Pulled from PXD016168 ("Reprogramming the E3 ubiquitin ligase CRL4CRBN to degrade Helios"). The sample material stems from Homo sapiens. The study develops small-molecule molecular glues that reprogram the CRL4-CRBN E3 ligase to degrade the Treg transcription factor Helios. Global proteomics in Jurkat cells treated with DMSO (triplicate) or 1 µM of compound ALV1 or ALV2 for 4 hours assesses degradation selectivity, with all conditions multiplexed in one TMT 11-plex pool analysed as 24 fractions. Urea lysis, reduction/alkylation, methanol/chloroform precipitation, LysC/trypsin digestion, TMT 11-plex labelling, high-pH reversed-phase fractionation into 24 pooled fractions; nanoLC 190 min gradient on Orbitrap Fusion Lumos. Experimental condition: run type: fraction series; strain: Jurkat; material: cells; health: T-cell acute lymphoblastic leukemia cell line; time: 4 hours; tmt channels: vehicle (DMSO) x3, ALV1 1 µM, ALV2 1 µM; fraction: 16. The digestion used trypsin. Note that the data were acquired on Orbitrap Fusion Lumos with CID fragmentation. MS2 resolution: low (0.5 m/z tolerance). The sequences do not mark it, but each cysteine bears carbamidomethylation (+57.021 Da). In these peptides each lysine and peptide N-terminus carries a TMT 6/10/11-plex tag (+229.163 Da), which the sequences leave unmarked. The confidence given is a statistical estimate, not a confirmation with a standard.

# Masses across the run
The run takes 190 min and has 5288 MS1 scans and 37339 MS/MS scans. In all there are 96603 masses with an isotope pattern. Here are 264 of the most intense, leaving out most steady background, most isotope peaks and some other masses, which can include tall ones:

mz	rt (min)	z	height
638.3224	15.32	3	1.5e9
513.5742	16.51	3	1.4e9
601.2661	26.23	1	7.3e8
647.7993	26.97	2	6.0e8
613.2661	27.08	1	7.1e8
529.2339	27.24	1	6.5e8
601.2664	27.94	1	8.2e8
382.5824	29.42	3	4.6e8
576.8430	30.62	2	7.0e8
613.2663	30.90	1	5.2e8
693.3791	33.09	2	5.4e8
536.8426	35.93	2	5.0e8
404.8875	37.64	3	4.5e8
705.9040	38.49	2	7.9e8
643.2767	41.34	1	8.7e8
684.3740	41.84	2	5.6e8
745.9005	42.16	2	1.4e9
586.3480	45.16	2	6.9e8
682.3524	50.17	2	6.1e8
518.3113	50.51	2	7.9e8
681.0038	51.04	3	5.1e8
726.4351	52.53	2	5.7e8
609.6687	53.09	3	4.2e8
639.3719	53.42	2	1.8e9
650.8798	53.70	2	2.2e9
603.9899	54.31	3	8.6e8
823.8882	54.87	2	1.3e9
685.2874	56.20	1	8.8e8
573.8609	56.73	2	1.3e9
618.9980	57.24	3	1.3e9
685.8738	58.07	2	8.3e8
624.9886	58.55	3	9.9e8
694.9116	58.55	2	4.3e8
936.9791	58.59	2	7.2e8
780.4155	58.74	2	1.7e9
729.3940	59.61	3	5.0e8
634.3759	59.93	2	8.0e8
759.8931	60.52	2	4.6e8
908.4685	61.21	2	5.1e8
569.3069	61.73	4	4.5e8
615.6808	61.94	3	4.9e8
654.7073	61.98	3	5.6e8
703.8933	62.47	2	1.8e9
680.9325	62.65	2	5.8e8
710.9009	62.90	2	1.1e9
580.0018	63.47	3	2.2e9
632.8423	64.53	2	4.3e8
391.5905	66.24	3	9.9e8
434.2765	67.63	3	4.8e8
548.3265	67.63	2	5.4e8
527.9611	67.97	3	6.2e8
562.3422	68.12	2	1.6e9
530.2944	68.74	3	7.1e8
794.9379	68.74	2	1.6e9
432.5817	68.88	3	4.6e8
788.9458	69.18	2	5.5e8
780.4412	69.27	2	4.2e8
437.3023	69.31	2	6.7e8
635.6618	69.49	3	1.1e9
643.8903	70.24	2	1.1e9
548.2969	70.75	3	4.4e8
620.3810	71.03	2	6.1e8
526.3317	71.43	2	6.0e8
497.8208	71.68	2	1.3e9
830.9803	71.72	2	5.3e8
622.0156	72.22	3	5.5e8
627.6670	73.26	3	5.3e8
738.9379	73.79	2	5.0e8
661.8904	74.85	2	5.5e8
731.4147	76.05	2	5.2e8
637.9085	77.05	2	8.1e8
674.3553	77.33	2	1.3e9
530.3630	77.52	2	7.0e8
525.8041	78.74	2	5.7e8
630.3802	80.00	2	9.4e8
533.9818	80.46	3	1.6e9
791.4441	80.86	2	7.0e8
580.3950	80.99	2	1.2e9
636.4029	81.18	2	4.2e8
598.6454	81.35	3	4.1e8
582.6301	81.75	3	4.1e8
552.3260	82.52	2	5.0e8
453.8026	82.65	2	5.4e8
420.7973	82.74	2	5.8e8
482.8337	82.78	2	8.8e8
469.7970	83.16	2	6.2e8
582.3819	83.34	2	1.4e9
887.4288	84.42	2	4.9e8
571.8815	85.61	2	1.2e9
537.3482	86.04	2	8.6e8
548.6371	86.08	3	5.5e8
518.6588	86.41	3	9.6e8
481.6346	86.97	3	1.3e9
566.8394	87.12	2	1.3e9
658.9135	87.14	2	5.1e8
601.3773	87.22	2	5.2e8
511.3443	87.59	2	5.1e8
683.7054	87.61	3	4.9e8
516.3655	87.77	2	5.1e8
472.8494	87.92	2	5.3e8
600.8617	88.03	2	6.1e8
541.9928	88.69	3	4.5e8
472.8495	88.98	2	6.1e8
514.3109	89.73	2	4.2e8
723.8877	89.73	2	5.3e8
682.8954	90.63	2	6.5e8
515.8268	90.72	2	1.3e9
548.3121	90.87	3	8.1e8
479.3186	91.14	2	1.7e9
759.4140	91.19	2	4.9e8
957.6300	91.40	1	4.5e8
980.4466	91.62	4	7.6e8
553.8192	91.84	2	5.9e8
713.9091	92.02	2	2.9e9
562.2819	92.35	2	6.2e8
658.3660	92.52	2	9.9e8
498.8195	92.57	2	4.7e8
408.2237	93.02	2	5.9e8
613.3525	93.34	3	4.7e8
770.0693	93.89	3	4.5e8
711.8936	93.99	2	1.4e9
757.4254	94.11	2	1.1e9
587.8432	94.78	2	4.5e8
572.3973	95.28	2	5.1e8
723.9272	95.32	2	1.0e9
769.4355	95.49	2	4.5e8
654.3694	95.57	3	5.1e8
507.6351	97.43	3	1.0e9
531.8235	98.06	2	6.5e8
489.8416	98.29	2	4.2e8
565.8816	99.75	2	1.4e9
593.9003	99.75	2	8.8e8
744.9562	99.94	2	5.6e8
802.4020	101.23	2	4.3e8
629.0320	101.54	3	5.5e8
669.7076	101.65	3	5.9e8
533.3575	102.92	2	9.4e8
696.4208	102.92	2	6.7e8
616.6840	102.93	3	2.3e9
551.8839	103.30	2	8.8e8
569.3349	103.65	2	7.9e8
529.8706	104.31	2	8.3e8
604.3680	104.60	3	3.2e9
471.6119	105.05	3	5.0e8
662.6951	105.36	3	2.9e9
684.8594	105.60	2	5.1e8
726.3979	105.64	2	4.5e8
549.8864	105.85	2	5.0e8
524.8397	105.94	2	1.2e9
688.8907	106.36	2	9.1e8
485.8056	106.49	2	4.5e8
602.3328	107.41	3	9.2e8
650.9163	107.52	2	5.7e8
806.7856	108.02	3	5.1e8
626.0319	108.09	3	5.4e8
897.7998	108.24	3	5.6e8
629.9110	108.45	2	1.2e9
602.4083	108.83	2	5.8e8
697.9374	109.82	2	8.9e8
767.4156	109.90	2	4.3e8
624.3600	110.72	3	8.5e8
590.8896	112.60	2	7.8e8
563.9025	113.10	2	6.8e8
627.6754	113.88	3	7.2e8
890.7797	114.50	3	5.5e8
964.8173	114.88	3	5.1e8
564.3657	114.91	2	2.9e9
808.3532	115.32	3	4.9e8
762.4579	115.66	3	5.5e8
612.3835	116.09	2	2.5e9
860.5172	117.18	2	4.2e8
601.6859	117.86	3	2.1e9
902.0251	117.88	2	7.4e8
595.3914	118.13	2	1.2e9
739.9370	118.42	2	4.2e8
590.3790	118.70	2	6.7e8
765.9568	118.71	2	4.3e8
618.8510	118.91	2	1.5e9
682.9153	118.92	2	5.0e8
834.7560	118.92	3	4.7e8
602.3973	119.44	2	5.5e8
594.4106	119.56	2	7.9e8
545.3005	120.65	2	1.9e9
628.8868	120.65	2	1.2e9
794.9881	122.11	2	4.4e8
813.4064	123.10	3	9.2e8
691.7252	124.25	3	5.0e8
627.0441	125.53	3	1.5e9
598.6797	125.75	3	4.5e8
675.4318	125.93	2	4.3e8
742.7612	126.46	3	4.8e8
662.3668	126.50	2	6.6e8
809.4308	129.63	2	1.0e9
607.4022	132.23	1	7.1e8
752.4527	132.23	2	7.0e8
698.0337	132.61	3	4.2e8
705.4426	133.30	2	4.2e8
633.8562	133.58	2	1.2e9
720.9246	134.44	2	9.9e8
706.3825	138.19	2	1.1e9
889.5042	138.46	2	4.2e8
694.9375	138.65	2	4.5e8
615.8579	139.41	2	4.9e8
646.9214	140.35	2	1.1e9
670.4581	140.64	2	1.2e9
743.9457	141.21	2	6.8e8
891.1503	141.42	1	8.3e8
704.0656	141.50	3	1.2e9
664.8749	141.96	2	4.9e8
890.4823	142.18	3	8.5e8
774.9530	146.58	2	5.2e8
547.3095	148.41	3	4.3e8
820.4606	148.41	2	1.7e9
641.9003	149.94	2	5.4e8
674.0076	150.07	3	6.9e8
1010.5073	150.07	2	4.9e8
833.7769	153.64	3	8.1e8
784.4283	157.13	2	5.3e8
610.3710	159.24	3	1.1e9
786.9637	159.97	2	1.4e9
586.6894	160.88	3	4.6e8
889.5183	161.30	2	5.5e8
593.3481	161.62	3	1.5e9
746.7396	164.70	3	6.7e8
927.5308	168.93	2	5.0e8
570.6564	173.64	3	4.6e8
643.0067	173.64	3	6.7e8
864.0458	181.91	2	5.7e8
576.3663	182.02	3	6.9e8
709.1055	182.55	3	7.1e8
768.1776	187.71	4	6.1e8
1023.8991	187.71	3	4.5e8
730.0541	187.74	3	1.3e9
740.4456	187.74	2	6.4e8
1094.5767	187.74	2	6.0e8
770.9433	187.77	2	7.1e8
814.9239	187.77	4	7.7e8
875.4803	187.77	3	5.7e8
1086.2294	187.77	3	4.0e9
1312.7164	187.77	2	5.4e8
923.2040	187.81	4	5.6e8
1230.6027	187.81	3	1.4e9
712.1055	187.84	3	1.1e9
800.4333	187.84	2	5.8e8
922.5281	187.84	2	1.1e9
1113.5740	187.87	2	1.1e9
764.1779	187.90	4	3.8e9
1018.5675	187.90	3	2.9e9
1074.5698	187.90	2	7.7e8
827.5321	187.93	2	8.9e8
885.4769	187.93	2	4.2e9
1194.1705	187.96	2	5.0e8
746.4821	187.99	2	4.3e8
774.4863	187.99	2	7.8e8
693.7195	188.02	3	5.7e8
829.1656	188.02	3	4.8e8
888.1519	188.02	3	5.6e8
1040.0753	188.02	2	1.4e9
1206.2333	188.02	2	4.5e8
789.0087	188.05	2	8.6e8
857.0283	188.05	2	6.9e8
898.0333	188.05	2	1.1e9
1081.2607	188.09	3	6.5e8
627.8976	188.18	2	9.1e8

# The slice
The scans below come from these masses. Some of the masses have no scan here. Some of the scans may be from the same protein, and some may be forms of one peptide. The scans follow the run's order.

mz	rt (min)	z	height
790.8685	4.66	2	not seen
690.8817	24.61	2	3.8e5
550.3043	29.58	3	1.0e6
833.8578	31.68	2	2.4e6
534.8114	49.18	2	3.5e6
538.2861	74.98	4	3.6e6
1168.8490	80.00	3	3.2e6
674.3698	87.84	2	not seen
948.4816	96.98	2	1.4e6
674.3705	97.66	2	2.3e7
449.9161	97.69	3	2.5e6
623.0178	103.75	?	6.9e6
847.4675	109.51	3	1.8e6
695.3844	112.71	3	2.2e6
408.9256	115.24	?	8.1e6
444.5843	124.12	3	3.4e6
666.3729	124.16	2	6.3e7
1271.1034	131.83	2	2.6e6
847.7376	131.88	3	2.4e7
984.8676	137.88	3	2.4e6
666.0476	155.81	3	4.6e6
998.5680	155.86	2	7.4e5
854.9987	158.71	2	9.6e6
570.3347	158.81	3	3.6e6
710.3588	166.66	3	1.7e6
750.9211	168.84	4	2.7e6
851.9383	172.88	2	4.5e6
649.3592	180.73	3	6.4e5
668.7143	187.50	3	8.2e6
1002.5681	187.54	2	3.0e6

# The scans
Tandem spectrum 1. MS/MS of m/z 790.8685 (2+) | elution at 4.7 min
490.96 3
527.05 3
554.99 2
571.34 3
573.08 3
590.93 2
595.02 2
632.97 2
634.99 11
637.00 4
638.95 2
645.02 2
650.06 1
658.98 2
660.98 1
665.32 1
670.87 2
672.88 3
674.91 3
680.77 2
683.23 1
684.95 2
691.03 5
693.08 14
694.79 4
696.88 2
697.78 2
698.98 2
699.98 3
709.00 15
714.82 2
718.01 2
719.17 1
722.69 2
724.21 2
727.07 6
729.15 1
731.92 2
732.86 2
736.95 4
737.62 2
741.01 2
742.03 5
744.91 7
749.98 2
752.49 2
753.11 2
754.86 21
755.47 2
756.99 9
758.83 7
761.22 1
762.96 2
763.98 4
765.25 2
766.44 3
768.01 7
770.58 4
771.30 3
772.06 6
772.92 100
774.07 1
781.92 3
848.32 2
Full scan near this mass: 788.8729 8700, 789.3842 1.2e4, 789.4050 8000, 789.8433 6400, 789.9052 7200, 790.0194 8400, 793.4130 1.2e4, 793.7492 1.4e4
Explained peaks: none
Rank 1: not identified

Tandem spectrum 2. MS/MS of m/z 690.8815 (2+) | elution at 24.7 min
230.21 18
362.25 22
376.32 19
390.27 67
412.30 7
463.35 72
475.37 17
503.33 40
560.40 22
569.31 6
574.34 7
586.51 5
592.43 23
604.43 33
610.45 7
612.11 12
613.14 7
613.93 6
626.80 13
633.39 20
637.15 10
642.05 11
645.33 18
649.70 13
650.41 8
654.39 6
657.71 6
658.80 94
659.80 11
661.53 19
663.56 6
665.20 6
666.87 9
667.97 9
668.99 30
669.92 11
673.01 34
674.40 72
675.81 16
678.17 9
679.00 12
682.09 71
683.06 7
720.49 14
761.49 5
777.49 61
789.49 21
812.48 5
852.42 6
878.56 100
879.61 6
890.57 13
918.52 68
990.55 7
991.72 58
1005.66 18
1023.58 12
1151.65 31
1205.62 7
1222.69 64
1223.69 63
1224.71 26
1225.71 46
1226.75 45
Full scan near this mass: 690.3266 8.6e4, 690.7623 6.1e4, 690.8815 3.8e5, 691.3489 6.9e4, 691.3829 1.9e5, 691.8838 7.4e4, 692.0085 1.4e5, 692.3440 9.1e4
Explained peaks: y1 +K = 376.32; y2 +S = 463.35; y3 +E = 592.43; y4 +Q = 720.49; y5 +G = 777.49; y6 +T = 878.56; y7 +I = 991.72; b1 +C = 390.27; b2 +I = 503.33; b3 +T = 604.43; b4 +G = 661.53; b5 +Q = 789.49; b6 +E = 918.52; b7 +S = 1005.66; y3-H2O = 574.34; b3-H2O = 586.51; a1 = 362.25; a2 = 475.37; a4 = 633.39; a5 = 761.49; a6 = 890.57; precursor-H2O++ = 682.09; y6 isotope = 879.61
Rank 1: CITGQESK
Confidence in the match: firm
Protein: Biorientation of chromosomes in cell division protein 1-like 1 (BOD1L1, Q8NFC6)

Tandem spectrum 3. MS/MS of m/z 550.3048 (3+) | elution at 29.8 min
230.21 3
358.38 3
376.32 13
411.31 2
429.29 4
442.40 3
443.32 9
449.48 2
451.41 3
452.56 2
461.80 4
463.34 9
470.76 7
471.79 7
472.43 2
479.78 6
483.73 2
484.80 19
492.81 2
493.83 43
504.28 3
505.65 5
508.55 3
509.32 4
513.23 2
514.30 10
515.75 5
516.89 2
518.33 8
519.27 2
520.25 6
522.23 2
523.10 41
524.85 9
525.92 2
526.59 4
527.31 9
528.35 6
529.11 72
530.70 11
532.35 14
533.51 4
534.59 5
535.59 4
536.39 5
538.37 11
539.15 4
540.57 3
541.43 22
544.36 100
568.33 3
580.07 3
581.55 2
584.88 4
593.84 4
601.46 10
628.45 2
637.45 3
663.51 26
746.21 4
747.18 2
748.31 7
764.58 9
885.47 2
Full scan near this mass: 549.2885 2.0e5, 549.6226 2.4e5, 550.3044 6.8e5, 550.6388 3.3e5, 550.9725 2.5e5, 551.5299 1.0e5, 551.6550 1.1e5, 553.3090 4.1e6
Explained peaks: y1 +K = 376.32; y2 +S = 463.34; y4 +IS = 663.51; y5 +T = 764.58; y6++ +H = 451.41; y7++ +M[Oxidation] = 524.85; b2 +EL = 472.43; b3 +E = 601.46; b5 +M[Oxidation]H = 885.47; b5++ = 443.32; b6++ +T = 493.83; b8++ +IS = 593.84; y3-H2O = 532.35; b6-H2O++ = 484.80; b7-H2O++ = 541.43; precursor-H2O+++ = 544.36; y3-H2O isotope = 533.51
Rank 1: ELEM[Oxidation]HTISSK
Confidence in the match: firm
Protein: POZ-, AT hook-, and zinc finger-containing protein 1 (PATZ1, Q9HBE1)

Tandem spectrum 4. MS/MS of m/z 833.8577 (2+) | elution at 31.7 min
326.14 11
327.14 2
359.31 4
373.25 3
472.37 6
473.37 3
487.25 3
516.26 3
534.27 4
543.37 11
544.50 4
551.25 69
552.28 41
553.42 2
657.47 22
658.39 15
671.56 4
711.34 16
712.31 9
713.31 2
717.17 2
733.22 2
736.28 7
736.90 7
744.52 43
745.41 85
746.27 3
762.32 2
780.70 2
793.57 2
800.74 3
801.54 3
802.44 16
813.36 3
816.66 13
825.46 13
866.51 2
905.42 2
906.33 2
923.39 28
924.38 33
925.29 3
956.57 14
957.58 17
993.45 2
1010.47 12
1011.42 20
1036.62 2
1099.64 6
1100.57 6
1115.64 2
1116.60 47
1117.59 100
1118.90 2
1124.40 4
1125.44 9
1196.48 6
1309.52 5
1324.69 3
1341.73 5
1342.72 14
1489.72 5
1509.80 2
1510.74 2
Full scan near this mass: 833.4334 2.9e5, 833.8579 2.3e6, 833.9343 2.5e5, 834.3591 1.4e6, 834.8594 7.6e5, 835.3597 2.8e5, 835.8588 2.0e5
Explained peaks: y2 +M[Oxidation]C = 326.14; y4 +PQ = 551.25; y5 +C = 711.34; y7 +PD = 923.39; y8 +S = 1010.47; y9 +N = 1124.40; b1 +E = 359.31; b2 +L = 472.37; b3 +A = 543.37; b4 +N = 657.47; b5 +S = 744.52; b7 +PD = 956.57; b8 +C = 1116.60; b10 +PQ = 1341.73; y4-NH3 = 534.27; y7-H2O = 905.42; y7-NH3 = 906.33; y8-NH3 = 993.45; b8-NH3 = 1099.64; b10-NH3 = 1324.69; b2 isotope = 473.37; b3 isotope = 544.50; y5 isotope = 712.31
Rank 1: ELANSPDCPQM[Oxidation]C
Confidence in the match: firm
Protein: Phosphatidylinositol transfer protein beta isoform (PITPNB, P48739)

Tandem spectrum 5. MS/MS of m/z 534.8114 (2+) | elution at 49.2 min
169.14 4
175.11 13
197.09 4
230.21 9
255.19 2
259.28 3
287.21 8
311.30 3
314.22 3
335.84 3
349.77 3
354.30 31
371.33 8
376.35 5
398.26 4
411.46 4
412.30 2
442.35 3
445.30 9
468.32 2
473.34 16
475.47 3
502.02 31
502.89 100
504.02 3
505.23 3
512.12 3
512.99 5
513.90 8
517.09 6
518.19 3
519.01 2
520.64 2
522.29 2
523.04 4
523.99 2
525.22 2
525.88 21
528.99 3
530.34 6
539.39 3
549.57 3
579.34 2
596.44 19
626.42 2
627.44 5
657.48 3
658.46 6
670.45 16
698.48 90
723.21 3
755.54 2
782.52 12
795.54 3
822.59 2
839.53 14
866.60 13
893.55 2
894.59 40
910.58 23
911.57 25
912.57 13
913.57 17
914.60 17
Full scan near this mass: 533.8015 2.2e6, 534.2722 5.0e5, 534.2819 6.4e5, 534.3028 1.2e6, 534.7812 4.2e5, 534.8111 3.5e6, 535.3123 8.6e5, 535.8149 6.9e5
Explained peaks: y1 +R = 175.11; y3 +PV = 371.33; y4 +A = 442.35; y5 +P = 539.39; y6 +G = 596.44; y7 +W = 782.52; b1 +G = 287.21; b2 +W = 473.34; b3 +G = 530.34; b4 +P = 627.44; b5 +A = 698.48; b6 +P = 795.54; b7 +V = 894.59; y3-NH3 = 354.30; a1 = 259.28; a2 = 445.30; a5 = 670.45; a7 = 866.60; precursor-H2O++ = 525.88
Rank 1: GWGPAPVR
Confidence in the match: firm
Protein: Zinc finger FYVE domain-containing protein 1 (ZFYVE1, Q9HBF4)

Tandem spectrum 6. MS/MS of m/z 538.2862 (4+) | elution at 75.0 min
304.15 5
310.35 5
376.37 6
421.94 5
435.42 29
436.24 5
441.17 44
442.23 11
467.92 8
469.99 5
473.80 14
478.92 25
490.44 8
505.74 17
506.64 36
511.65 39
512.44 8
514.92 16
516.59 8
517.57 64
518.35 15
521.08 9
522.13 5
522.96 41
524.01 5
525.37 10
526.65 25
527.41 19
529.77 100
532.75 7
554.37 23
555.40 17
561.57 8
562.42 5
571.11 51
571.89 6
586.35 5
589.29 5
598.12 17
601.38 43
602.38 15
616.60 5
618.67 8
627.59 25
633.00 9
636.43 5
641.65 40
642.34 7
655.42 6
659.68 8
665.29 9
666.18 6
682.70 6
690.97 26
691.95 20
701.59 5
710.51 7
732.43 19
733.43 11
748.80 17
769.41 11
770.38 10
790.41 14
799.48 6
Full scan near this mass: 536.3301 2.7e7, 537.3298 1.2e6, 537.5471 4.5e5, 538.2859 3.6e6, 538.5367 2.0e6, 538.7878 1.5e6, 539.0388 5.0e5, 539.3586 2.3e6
Explained peaks: y2 +ER = 304.15; y3 +H = 441.17; y4 +L = 554.37; y5 +T = 655.42; y6 +N = 769.41; y8++ +LQ = 505.74; y11++ +SLA = 641.65; y12+++ +H = 473.80; y13+++ +M = 517.57; b3 +ELE = 601.38; b4 +M = 732.43; b5++ +H = 435.42; b6++ +S = 478.92; b8++ +LA = 571.11; b9++ +L = 627.59; b11++ +QN = 748.80; y10++ or y15+++ = 598.12; y3 isotope = 442.23; b3 isotope = 602.38; b4 isotope = 733.43
Rank 1: ELEMHSLALQNTLHER
Confidence in the match: firm
Protein: Microtubule cross-linking factor 1 (MTCL1, Q9Y4B5)

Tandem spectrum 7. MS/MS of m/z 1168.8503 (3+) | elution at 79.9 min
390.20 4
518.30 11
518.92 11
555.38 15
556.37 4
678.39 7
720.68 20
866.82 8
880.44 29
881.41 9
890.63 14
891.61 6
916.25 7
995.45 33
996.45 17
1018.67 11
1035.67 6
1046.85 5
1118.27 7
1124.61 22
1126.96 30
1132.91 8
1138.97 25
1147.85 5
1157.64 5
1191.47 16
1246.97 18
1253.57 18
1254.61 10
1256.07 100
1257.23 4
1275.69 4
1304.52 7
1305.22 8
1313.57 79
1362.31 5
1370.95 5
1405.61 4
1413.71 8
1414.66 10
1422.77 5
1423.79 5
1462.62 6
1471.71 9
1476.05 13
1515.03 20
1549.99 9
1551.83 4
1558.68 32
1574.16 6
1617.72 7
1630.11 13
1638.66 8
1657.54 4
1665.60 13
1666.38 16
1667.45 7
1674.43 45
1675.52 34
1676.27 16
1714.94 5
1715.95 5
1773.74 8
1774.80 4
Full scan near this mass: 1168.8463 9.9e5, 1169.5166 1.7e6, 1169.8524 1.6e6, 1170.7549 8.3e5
Explained peaks: y5 = 555.38; y10 = 1035.67; y13++ +FQE = 720.68; y16++ +VYE = 916.25; y18++ +TC = 1046.85; y19++ +C = 1126.96; y20++ +E = 1191.47; y21++ +E = 1256.07; y22++ +D = 1313.57; y23++ +D = 1370.95; b1 +C = 390.20; b4 +SSN = 678.39; b6 +SD = 880.44; b7 +D = 995.45; b8 +E = 1124.61; b9 +E = 1253.57; b10 +C = 1413.71; b13 +TCV = 1773.74; b23++ = 1476.05; b27++ = 1665.60; y8-NH3 = 890.63; y10-NH3 = 1018.67; y12-NH3 = 1275.69; y13-NH3 = 1422.77; y14-NH3 = 1551.83; y15-NH3 = 1714.94; y5 isotope = 556.37; b6 isotope = 881.41; y8-NH3 isotope = 891.61; b7 isotope = 996.45; b9 isotope = 1254.61; y13-NH3 isotope = 1423.79; y15-NH3 isotope = 1715.95; b13 isotope = 1774.80
Rank 1: CSSNSDDEECTCVYEFQEGAPVRPVSPR
Confidence in the match: firm
Protein: DDB1- and CUL4-associated factor 10 (DCAF10, Q5QP82)

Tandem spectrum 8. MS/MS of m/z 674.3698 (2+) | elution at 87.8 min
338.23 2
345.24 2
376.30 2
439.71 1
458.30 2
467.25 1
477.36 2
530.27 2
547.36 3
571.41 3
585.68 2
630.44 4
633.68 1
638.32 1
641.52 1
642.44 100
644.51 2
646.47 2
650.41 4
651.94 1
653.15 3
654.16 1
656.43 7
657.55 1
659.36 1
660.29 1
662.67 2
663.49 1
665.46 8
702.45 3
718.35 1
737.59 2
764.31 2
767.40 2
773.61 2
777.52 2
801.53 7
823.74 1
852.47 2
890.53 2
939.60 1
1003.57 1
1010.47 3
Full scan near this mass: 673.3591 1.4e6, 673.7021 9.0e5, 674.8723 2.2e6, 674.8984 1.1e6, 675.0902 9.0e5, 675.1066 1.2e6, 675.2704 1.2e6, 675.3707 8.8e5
Explained peaks: y4 = 547.36; b1 +D = 345.24; b3 +LL = 571.41; b4 +M = 702.45; b5 +V = 801.53; a5 = 773.61; precursor-H2O++ = 665.46
Rank 1: DLLMVPM[Oxidation]QR
Confidence in the match: good
Protein: Proto-oncogene vav (VAV1, P15498)

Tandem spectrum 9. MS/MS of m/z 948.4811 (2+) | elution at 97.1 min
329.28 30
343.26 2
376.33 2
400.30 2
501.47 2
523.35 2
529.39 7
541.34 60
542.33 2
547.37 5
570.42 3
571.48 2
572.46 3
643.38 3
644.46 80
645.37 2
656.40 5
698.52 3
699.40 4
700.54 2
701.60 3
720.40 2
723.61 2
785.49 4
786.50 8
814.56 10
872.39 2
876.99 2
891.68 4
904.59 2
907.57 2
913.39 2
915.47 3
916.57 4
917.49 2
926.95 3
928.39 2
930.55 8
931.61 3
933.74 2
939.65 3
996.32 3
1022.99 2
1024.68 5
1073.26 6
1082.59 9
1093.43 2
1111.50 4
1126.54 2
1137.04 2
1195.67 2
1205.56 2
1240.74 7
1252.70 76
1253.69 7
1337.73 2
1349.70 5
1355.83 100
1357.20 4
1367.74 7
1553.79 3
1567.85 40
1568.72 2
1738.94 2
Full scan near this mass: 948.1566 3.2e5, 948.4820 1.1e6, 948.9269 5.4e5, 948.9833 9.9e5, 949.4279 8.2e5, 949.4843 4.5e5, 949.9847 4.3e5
Explained peaks: y3 +GPR = 329.28; y5 +PD = 541.34; y6 +D = 656.40; y7 +E = 785.49; y8 +S = 872.39; y10 +PI = 1082.59; y12 +GL = 1252.70; y13 +N[Deamidated] = 1367.74; y15 +GE = 1553.79; b3 +LGE = 529.39; b4 +N[Deamidated] = 644.46; b5 +G = 701.60; b6 +L = 814.56; b8 +PI = 1024.68; b10 +SE = 1240.74; b11 +D = 1355.83; b13 +PD = 1567.85; y5-H2O = 523.35; y13-H2O = 1349.70; b11-H2O = 1337.73; a6 = 786.50; precursor-H2O++ = 939.65; y5 isotope = 542.33; b4 isotope = 645.37; y12 isotope = 1253.69; b13 isotope = 1568.72
Rank 1: LGEN[Deamidated]GLPISEDPDGPR
Confidence in the match: firm
Protein: POZ-, AT hook-, and zinc finger-containing protein 1 (PATZ1, Q9HBE1)

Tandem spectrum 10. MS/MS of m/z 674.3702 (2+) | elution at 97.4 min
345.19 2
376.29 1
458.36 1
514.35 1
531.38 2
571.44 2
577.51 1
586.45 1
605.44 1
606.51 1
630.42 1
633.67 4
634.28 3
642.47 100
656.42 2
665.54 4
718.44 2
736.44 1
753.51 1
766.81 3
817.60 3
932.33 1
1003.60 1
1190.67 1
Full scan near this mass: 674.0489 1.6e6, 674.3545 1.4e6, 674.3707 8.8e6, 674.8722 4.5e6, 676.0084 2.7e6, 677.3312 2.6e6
Explained peaks: y4 = 531.38; b2 +DL = 458.36; b3 +L = 571.44; b4 +M[Oxidation] = 718.44; b5 +V = 817.60; precursor-H2O++ = 665.54
Rank 1: DLLM[Oxidation]VPMQR
Confidence in the match: good
Protein: Proto-oncogene vav (VAV1, P15498)

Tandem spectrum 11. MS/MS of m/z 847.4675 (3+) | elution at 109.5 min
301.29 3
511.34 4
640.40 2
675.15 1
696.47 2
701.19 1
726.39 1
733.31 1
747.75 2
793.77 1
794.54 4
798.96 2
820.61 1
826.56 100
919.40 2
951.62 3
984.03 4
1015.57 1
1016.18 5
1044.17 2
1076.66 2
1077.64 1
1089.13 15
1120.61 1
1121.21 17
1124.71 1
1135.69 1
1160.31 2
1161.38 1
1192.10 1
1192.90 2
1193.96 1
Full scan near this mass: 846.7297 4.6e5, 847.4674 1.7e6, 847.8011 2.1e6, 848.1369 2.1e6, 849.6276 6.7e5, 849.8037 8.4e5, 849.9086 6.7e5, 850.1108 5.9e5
Explained peaks: y5 = 511.34; y10 = 1076.66; y22+++ = 747.75; b1 +A = 301.29; y10 isotope = 1077.64
Rank 1: APGPPLGSM[Oxidation]AALRPPLEEPAAPR
Confidence in the match: tentative
Protein: RNA-binding protein 42 (RBM42, Q9BTD8), if the peptide is right

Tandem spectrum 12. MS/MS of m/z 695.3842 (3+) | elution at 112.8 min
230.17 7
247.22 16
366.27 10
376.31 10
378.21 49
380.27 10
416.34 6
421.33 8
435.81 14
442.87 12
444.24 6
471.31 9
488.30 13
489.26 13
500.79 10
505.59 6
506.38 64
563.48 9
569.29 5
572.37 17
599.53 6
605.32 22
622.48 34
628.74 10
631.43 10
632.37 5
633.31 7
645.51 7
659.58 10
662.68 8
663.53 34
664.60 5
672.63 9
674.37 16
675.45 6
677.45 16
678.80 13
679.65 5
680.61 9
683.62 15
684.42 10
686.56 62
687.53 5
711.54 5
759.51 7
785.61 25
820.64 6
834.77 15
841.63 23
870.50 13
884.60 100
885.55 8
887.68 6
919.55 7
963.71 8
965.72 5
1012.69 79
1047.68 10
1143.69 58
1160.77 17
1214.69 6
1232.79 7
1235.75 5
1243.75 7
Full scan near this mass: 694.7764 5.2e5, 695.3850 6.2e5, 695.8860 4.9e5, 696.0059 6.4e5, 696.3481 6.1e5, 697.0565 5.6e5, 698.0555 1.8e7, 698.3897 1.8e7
Explained peaks: y5 = 631.43; y7 +PL = 841.63; y7++ = 421.33; y10++ +LNE = 599.53; y11++ +Q = 663.53; b3 +VSM[Oxidation] = 563.48; b5 +PV = 759.51; b5++ = 380.27; b6 +Q = 887.68; b7++ +L = 500.79; b9 +NE = 1243.75; b9++ = 622.48; b6-NH3 = 870.50; y14++ or b13++ = 834.77
Rank 1: VSM[Oxidation]PVQLNEPLNTLQR
Confidence in the match: good
Protein: Oxysterol-binding protein-related protein 7 (OSBPL7, Q9BZF2)

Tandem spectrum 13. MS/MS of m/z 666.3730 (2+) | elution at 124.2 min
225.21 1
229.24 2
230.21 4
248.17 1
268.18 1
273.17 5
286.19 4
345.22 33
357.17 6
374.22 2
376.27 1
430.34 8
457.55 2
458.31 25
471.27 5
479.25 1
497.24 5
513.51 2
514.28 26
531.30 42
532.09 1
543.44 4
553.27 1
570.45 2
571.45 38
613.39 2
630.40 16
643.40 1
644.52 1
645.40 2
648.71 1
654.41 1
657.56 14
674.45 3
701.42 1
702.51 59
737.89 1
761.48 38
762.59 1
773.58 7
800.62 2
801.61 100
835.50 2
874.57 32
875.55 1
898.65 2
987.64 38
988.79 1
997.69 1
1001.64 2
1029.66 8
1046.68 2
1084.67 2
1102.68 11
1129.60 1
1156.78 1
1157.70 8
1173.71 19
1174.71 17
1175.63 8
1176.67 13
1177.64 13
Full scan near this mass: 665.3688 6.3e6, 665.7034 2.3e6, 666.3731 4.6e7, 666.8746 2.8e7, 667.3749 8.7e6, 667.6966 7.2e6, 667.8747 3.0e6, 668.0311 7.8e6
Against scan 8, the neutral mass is about 15.99 Da lighter. Shared peaks include scan 8's b1, b3, b4 and b5. Moved by the same mass: that scan's y4 to 531.30.
Explained peaks: y4 = 531.30; y5 +V = 630.40; y6 +M = 761.48; y7 +L = 874.57; y8 +L = 987.64; b1 +D = 345.22; b2 +L = 458.31; b3 +L = 571.45; b4 +M = 702.51; b5 +V = 801.61; b6 +P = 898.65; b7 +M = 1029.66; b8 +Q = 1157.70; y2-NH3 = 286.19; y4-NH3 = 514.28; y5-NH3 = 613.39; a2 = 430.34; a3 = 543.44; a4 = 674.45; a5 = 773.58; precursor-H2O++ = 657.56; y6 isotope = 762.59; y7 isotope = 875.55; y8 isotope = 988.79
Rank 1: DLLMVPMQR
Confidence in the match: firm
Protein: Proto-oncogene vav (VAV1, P15498)

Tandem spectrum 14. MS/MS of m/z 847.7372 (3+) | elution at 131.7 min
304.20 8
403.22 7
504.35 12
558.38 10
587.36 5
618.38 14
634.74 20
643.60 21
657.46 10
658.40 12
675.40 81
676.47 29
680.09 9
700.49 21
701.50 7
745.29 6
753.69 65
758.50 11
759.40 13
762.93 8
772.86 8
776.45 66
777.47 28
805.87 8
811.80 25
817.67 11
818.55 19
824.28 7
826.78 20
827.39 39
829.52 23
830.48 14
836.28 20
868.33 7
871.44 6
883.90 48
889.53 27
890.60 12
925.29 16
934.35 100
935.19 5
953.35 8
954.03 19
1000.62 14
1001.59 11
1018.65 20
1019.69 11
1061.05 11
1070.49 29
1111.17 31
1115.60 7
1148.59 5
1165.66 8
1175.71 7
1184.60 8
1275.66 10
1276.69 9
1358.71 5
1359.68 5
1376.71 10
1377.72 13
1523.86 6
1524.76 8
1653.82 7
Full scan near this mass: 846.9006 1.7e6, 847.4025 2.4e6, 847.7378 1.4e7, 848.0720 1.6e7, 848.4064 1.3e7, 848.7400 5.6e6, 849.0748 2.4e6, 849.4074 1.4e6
Explained peaks: y2 +ER = 304.20; y3 +V = 403.22; y4 +T = 504.35; y5 +N = 618.38; y6 +G = 675.40; y7 +T = 776.45; y8 +I = 889.53; y9 +E = 1018.65; y10 +F = 1165.66; b3 +LDE = 587.36; b4 +I = 700.49; b5 +E = 829.52; b7 +GN = 1000.62; b8 +D = 1115.60; b8++ = 558.38; b9 +C = 1275.66; b10 +T = 1376.71; b11 +F = 1523.86; b12++ +E = 826.78; b13++ +I = 883.90; b14++ +T = 934.35; y6-H2O = 657.46; y6-NH3 = 658.40; y7-H2O = 758.50; y7-NH3 = 759.40; y8-H2O = 871.44; y10-NH3 = 1148.59; y13-NH3 = 1524.76; b10-H2O = 1358.71; b10-NH3 = 1359.68; b10-H2O++ = 680.09; b11-H2O++ = 753.69; b17-H2O++ = 1061.05; y6 isotope = 676.47; b4 isotope = 701.50; y7 isotope = 777.47; b5 isotope = 830.48; y8 isotope = 890.60; b9 isotope = 1276.69
Rank 1: LDEIEGNDCTFEITGNTVER
Confidence in the match: firm
Protein: Rho guanine nucleotide exchange factor 6 (ARHGEF6, Q15052)

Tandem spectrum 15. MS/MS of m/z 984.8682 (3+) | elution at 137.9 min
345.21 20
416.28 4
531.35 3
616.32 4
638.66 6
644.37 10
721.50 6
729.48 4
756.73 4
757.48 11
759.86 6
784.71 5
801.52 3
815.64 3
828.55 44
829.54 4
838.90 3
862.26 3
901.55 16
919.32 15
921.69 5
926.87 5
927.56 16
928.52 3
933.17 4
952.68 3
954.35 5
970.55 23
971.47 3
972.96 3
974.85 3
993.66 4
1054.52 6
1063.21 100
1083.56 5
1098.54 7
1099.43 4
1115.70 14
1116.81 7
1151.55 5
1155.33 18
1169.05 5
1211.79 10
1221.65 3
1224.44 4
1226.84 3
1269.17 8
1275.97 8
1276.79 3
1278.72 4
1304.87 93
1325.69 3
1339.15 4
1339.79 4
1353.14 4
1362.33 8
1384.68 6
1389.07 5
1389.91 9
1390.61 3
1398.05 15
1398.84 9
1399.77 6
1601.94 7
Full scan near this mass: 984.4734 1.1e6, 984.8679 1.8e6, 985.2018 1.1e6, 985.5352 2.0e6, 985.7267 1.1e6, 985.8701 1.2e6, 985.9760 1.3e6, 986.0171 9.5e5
Explained peaks: y3 +LQR = 416.28; y5 +AE = 616.32; y6 +I = 729.48; y9 +PSG = 970.55; y12++ +GGK = 721.50; y13 +C = 1601.94; y13++ = 801.52; y15++ +SL = 901.55; y18++ +PPE = 1063.21; y19++ +A = 1098.54; y20++ +L = 1155.33; y21++ +I = 1211.79; y22++ +E = 1275.97; y23++ +G = 1304.87; b1 +N[Deamidated] = 345.21; b3 +GE = 531.35; b4 +I = 644.37; b5 +L = 757.48; b6 +A = 828.55; b9 +PPE = 1151.55; b21++ = 1269.17; b22++ +L = 1325.69; b23++ +Q = 1389.91; b10-NH3 = 1221.65; b6 isotope = 829.54; y9 isotope = 971.47
Rank 1: N[Deamidated]GEILAPPESLCGGKPSGIAELQR
Confidence in the match: firm
Protein: Biorientation of chromosomes in cell division protein 1-like 1 (BOD1L1, Q8NFC6)

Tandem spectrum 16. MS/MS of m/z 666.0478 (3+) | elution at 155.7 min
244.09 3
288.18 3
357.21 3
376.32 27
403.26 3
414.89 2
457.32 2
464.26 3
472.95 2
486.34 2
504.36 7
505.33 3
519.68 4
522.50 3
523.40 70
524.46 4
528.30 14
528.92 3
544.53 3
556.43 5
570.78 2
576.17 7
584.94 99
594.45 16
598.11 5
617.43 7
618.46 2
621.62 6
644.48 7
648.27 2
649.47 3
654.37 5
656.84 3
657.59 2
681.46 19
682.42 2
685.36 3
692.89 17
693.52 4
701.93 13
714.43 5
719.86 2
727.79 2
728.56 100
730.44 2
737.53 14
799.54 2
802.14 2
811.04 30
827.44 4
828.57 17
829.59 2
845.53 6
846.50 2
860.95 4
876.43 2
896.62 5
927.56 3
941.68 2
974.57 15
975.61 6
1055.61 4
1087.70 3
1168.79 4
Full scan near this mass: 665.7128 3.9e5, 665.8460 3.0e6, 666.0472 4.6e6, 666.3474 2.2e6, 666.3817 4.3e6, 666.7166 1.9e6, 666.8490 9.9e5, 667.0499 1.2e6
Explained peaks: y1 +K = 376.32; y2 +F = 523.40; y3 +A = 594.45; y4 +S = 681.46; y5 +F = 828.57; y6 +L = 941.68; b2 +QV = 457.32; b3 +V = 556.43; b4 +E = 685.36; b5 +N = 799.54; b6 +Q = 927.56; b7 +Q = 1055.61; b7++ = 528.30; b8 +L = 1168.79; b8++ = 584.94; b10++ +FS = 701.93; b11++ +A = 737.53; b12++ +F = 811.04; b10-H2O++ = 692.89; b11-H2O++ = 728.56; y2 isotope = 524.46; y4 isotope = 682.42; y5 isotope = 829.59
Rank 1: QVVENQQLFSAFK
Confidence in the match: firm
Protein: Microtubule cross-linking factor 1 (MTCL1, Q9Y4B5)

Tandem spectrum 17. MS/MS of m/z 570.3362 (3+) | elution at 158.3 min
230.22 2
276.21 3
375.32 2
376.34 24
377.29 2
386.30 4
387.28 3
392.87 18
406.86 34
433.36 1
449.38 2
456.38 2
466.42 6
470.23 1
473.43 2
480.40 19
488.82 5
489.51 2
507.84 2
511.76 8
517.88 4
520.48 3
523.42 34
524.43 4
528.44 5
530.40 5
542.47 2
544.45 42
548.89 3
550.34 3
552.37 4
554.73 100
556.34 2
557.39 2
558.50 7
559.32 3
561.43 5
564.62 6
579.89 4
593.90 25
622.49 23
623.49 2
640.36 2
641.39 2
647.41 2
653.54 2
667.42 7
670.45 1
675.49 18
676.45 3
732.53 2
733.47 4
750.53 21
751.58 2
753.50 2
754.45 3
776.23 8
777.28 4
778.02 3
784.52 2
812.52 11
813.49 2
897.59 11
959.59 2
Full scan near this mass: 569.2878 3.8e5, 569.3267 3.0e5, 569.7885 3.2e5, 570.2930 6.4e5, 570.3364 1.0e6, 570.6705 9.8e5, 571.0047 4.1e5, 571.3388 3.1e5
Explained peaks: y1 +K = 376.34; y2 +F = 523.42; y3 +V = 622.49; y4 +Q = 750.53; y5 +F = 897.59; y6++ +H = 517.88; b3 +GLQ = 528.44; b4 +F = 675.49; b5 +H = 812.52; b5++ = 406.86; b6 +F = 959.59; b6++ = 480.40; b7++ +Q = 544.45; b8++ +V = 593.90; b9++ +F = 667.42; y4-H2O = 732.53; y4-NH3 = 733.47; y1 isotope = 377.29; y2 isotope = 524.43; y3 isotope = 623.49; b4 isotope = 676.45; y4 isotope = 751.58; b5 isotope = 813.49
Rank 1: GLQFHFQVFK
Confidence in the match: firm
Protein: Histone-lysine N-methyltransferase SETMAR (SETMAR, Q53H47)

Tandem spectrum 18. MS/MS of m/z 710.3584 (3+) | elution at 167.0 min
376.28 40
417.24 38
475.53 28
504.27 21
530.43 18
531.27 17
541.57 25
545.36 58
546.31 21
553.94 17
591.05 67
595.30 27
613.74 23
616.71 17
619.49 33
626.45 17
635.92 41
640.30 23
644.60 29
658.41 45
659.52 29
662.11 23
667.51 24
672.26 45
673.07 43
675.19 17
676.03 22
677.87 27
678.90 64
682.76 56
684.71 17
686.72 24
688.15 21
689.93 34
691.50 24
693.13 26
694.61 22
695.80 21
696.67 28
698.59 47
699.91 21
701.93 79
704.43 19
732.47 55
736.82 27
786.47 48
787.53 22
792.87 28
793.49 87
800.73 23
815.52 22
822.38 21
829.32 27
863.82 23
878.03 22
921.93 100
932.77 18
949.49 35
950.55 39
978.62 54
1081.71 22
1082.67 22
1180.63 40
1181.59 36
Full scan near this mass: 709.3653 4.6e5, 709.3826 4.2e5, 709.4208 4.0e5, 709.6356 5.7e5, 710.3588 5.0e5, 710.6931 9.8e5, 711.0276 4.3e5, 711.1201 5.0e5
Explained peaks: y3 +ELR = 417.24; y4 +Q = 545.36; y5 +L = 658.41; y6 +Q = 786.47; y7 +Y = 949.49; y7++ = 475.53; b3 +DSY = 595.30; b7++ = 541.57; b8 +V = 1180.63; b8++ = 591.05; b9++ +Y = 672.26; b10++ +Q = 736.82; b11++ +L = 792.87; b13++ +QE = 921.93; precursor-H2O+++ = 704.43; y4 isotope = 546.31; y6 isotope = 787.53; b8 isotope = 1181.59
Rank 1: DSYLEEDVYQLQELR
Confidence in the match: firm
Protein: Microtubule cross-linking factor 1 (MTCL1, Q9Y4B5)

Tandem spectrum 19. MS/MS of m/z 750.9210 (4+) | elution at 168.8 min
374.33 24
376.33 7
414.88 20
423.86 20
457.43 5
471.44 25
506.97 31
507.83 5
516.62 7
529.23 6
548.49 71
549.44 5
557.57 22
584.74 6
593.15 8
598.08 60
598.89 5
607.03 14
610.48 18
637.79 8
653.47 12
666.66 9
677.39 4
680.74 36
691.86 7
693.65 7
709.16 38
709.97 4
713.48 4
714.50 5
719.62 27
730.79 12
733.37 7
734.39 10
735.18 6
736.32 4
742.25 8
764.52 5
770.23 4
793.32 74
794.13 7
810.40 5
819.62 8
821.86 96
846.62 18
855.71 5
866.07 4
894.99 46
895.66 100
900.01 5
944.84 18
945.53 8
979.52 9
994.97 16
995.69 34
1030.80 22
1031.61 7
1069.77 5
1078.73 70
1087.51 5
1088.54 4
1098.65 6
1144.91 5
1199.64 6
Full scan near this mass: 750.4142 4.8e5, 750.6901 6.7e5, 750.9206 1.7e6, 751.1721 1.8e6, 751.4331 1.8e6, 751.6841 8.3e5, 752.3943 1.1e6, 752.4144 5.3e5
Explained peaks: y1 +K = 376.33; y12++ = 793.32; y13++ +G = 821.86; y14++ +F = 894.99; y15++ +V = 944.84; y16++ +T = 994.97; y17++ +A = 1030.80; y21+++ = 846.62; b4 = 714.50; b5++ +N = 414.88; b6++ +L = 471.44; b7++ +A = 506.97; b8++ +T = 557.57; b9++ +V = 607.03; b10++ +F = 680.74; b11++ +G = 709.16; b16+++ = 666.66; b5-H2O = 810.40
Rank 1: M[Oxidation]SLHNLATVFGPTLLRPSEVESK
Confidence in the match: firm
Protein: Active breakpoint cluster region-related protein (ABR, Q12979)

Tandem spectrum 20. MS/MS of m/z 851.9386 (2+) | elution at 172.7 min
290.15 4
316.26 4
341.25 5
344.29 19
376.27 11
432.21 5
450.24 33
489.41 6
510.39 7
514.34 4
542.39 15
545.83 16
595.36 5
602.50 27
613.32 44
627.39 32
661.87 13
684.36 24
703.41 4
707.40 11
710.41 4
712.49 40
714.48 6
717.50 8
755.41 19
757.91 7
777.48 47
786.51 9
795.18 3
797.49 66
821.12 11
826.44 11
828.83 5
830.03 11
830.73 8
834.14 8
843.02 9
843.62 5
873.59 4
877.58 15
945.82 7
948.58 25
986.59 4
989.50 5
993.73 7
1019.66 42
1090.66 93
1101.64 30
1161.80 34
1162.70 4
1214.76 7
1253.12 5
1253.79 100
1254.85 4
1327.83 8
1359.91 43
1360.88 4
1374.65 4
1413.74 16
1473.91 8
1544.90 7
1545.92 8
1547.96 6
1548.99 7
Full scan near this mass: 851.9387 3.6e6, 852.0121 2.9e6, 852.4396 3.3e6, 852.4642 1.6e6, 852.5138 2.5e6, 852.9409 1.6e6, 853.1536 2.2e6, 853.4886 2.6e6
Explained peaks: y3 +TGL = 290.15; y4 +C = 450.24; y5 +Y = 613.32; y6 +A = 684.36; y7 +A = 755.41; y8 +A = 826.44; y9 +Y = 989.50; y13 = 1374.65; b5 = 714.48; b6 +Y = 877.58; b7 +A = 948.58; b8 +A = 1019.66; b9 +A = 1090.66; b10 +Y = 1253.79; b11 +C = 1413.74; y4-H2O = 432.21; y5-H2O = 595.36; precursor-H2O++ = 843.02; b10 isotope = 1254.85
Rank 1: VGLTNYAAAYCTGL
Confidence in the match: firm
Protein: Large ribosomal subunit protein uL18 (RPL5, P46777)

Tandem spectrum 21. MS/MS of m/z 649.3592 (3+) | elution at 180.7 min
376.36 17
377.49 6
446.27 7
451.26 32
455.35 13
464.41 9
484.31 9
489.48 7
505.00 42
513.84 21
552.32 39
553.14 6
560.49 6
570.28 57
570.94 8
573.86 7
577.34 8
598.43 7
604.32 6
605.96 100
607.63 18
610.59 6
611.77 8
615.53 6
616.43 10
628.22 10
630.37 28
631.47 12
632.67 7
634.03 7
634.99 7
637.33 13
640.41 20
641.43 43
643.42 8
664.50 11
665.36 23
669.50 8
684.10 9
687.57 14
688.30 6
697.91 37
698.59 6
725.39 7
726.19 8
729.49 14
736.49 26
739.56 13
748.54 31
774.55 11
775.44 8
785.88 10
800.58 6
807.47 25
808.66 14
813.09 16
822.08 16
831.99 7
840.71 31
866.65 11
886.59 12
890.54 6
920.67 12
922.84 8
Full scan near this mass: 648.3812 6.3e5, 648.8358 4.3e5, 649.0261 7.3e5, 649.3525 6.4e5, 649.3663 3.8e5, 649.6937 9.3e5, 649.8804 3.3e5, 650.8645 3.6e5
Explained peaks: y3 +M[Oxidation]ER = 451.26; y4 +T = 552.32; y5 +L = 665.36; y6 +A = 736.49; y7 +A = 807.47; y8 +L = 920.67; b4 = 640.41; b7++ +LSS = 464.41; b8++ +V = 513.84; b9++ +L = 570.28; b10++ +A = 605.96; b11++ +A = 641.43; b13++ +LT = 748.54; b14++ +M[Oxidation] = 822.08; b15++ +E = 886.59; b8-H2O++ = 505.00; b13-H2O++ = 739.56; b14-H2O++ = 813.09; precursor-H2O+++ = 643.42; y4 isotope = 553.14; y7 isotope = 808.66
Rank 1: VHSSLSSVLAALTM[Oxidation]ER
Confidence in the match: firm
Protein: Oxysterol-binding protein-related protein 7 (OSBPL7, Q9BZF2)

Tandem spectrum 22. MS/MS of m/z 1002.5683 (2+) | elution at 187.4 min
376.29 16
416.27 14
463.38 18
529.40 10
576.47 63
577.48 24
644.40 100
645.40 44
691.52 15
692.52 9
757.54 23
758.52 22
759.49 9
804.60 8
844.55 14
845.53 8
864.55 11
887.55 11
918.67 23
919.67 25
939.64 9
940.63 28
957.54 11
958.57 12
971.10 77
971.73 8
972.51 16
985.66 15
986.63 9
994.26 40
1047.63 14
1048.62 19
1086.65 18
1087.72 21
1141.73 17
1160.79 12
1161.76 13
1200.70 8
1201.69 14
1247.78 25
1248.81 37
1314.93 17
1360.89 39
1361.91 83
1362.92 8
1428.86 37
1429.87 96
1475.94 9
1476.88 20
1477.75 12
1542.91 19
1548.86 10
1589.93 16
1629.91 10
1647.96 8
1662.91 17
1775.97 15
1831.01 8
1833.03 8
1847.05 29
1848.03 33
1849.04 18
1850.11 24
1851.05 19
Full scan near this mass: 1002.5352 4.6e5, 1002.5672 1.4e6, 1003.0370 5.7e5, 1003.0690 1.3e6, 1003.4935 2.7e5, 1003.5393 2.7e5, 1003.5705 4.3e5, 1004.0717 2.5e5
Explained peaks: y1 +K = 376.29; y2 +S = 463.38; y3 +L = 576.47; y4 +D = 691.52; y5 +L = 804.60; y6 +N = 918.67; y7 +E = 1047.63; y8 +L = 1160.79; y9 +S = 1247.78; y10 +L = 1360.89; y11 +D = 1475.94; b2 +GE = 416.27; b3 +L = 529.40; b4 +D = 644.40; b5 +L = 757.54; b6 +S = 844.55; b7 +L = 957.54; b8 +E = 1086.65; b9 +N = 1200.70; b11 +LD = 1428.86; b7-H2O = 939.64; y3 isotope = 577.48; b4 isotope = 645.40; b6 isotope = 845.53
Rank 1: GELDLSLENLDLSK
Confidence in the match: firm
Protein: OTU domain-containing protein 4 (OTUD4, Q01804)

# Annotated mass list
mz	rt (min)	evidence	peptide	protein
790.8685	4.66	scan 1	unknown	-
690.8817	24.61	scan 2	CITGQESK	BOD1L1
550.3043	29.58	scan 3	ELEM[Oxidation]HTISSK	PATZ1
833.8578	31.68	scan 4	ELANSPDCPQM[Oxidation]C	PITPNB
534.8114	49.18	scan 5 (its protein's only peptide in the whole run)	GWGPAPVR	ZFYVE1 (rests on one peptide)
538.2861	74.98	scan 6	ELEMHSLALQNTLHER	MTCL1
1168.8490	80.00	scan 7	CSSNSDDEECTCVYEFQEGAPVRPVSPR	DCAF10
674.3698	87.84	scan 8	DLLMVPM[Oxidation]QR	VAV1
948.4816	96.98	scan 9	LGEN[Deamidated]GLPISEDPDGPR	PATZ1
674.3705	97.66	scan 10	DLLM[Oxidation]VPMQR	VAV1
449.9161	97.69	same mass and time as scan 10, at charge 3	DLLM[Oxidation]VPMQR	VAV1
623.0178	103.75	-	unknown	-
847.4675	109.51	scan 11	APGPPLGSM[Oxidation]AALRPPLEEPAAPR (uncertain)	RBM42, if the peptide is right
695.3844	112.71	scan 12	VSM[Oxidation]PVQLNEPLNTLQR	OSBPL7
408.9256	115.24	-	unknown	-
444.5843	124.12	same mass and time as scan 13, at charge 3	DLLMVPMQR	VAV1
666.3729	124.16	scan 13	DLLMVPMQR	VAV1
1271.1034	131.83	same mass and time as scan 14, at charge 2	LDEIEGNDCTFEITGNTVER	ARHGEF6
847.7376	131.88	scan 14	LDEIEGNDCTFEITGNTVER	ARHGEF6
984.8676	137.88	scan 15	N[Deamidated]GEILAPPESLCGGKPSGIAELQR	BOD1L1
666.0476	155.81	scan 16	QVVENQQLFSAFK	MTCL1
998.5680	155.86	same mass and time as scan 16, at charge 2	QVVENQQLFSAFK	MTCL1
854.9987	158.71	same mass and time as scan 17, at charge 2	GLQFHFQVFK	SETMAR
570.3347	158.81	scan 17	GLQFHFQVFK	SETMAR
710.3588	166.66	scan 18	DSYLEEDVYQLQELR	MTCL1
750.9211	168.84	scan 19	M[Oxidation]SLHNLATVFGPTLLRPSEVESK	ABR
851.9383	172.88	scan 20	VGLTNYAAAYCTGL	RPL5
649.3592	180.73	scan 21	VHSSLSSVLAALTM[Oxidation]ER	OSBPL7
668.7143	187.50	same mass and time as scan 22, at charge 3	GELDLSLENLDLSK	OTUD4
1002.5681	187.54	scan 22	GELDLSLENLDLSK	OTUD4

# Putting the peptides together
- Scans 2 and 15: 2 peptides of Biorientation of chromosomes in cell division protein 1-like 1 (BOD1L1, Q8NFC6). These scans cover residues 2570-2577 and 2683-2706 of its 3051 residues.
- Scans 3 and 9: 2 peptides of POZ-, AT hook-, and zinc finger-containing protein 1 (PATZ1, Q9HBE1). These scans cover residues 103-112 and 331-346 of its 687 residues.
- Scans 6, 16 and 18: 3 peptides of Microtubule cross-linking factor 1 (MTCL1, Q9Y4B5). These scans cover residues 366-380, 1002-1017 and 1131-1143 of its 1905 residues.
- Scans 12 and 21: 2 peptides of Oxysterol-binding protein-related protein 7 (OSBPL7, Q9BZF2). These scans cover residues 310-325 and 494-509 of its 842 residues.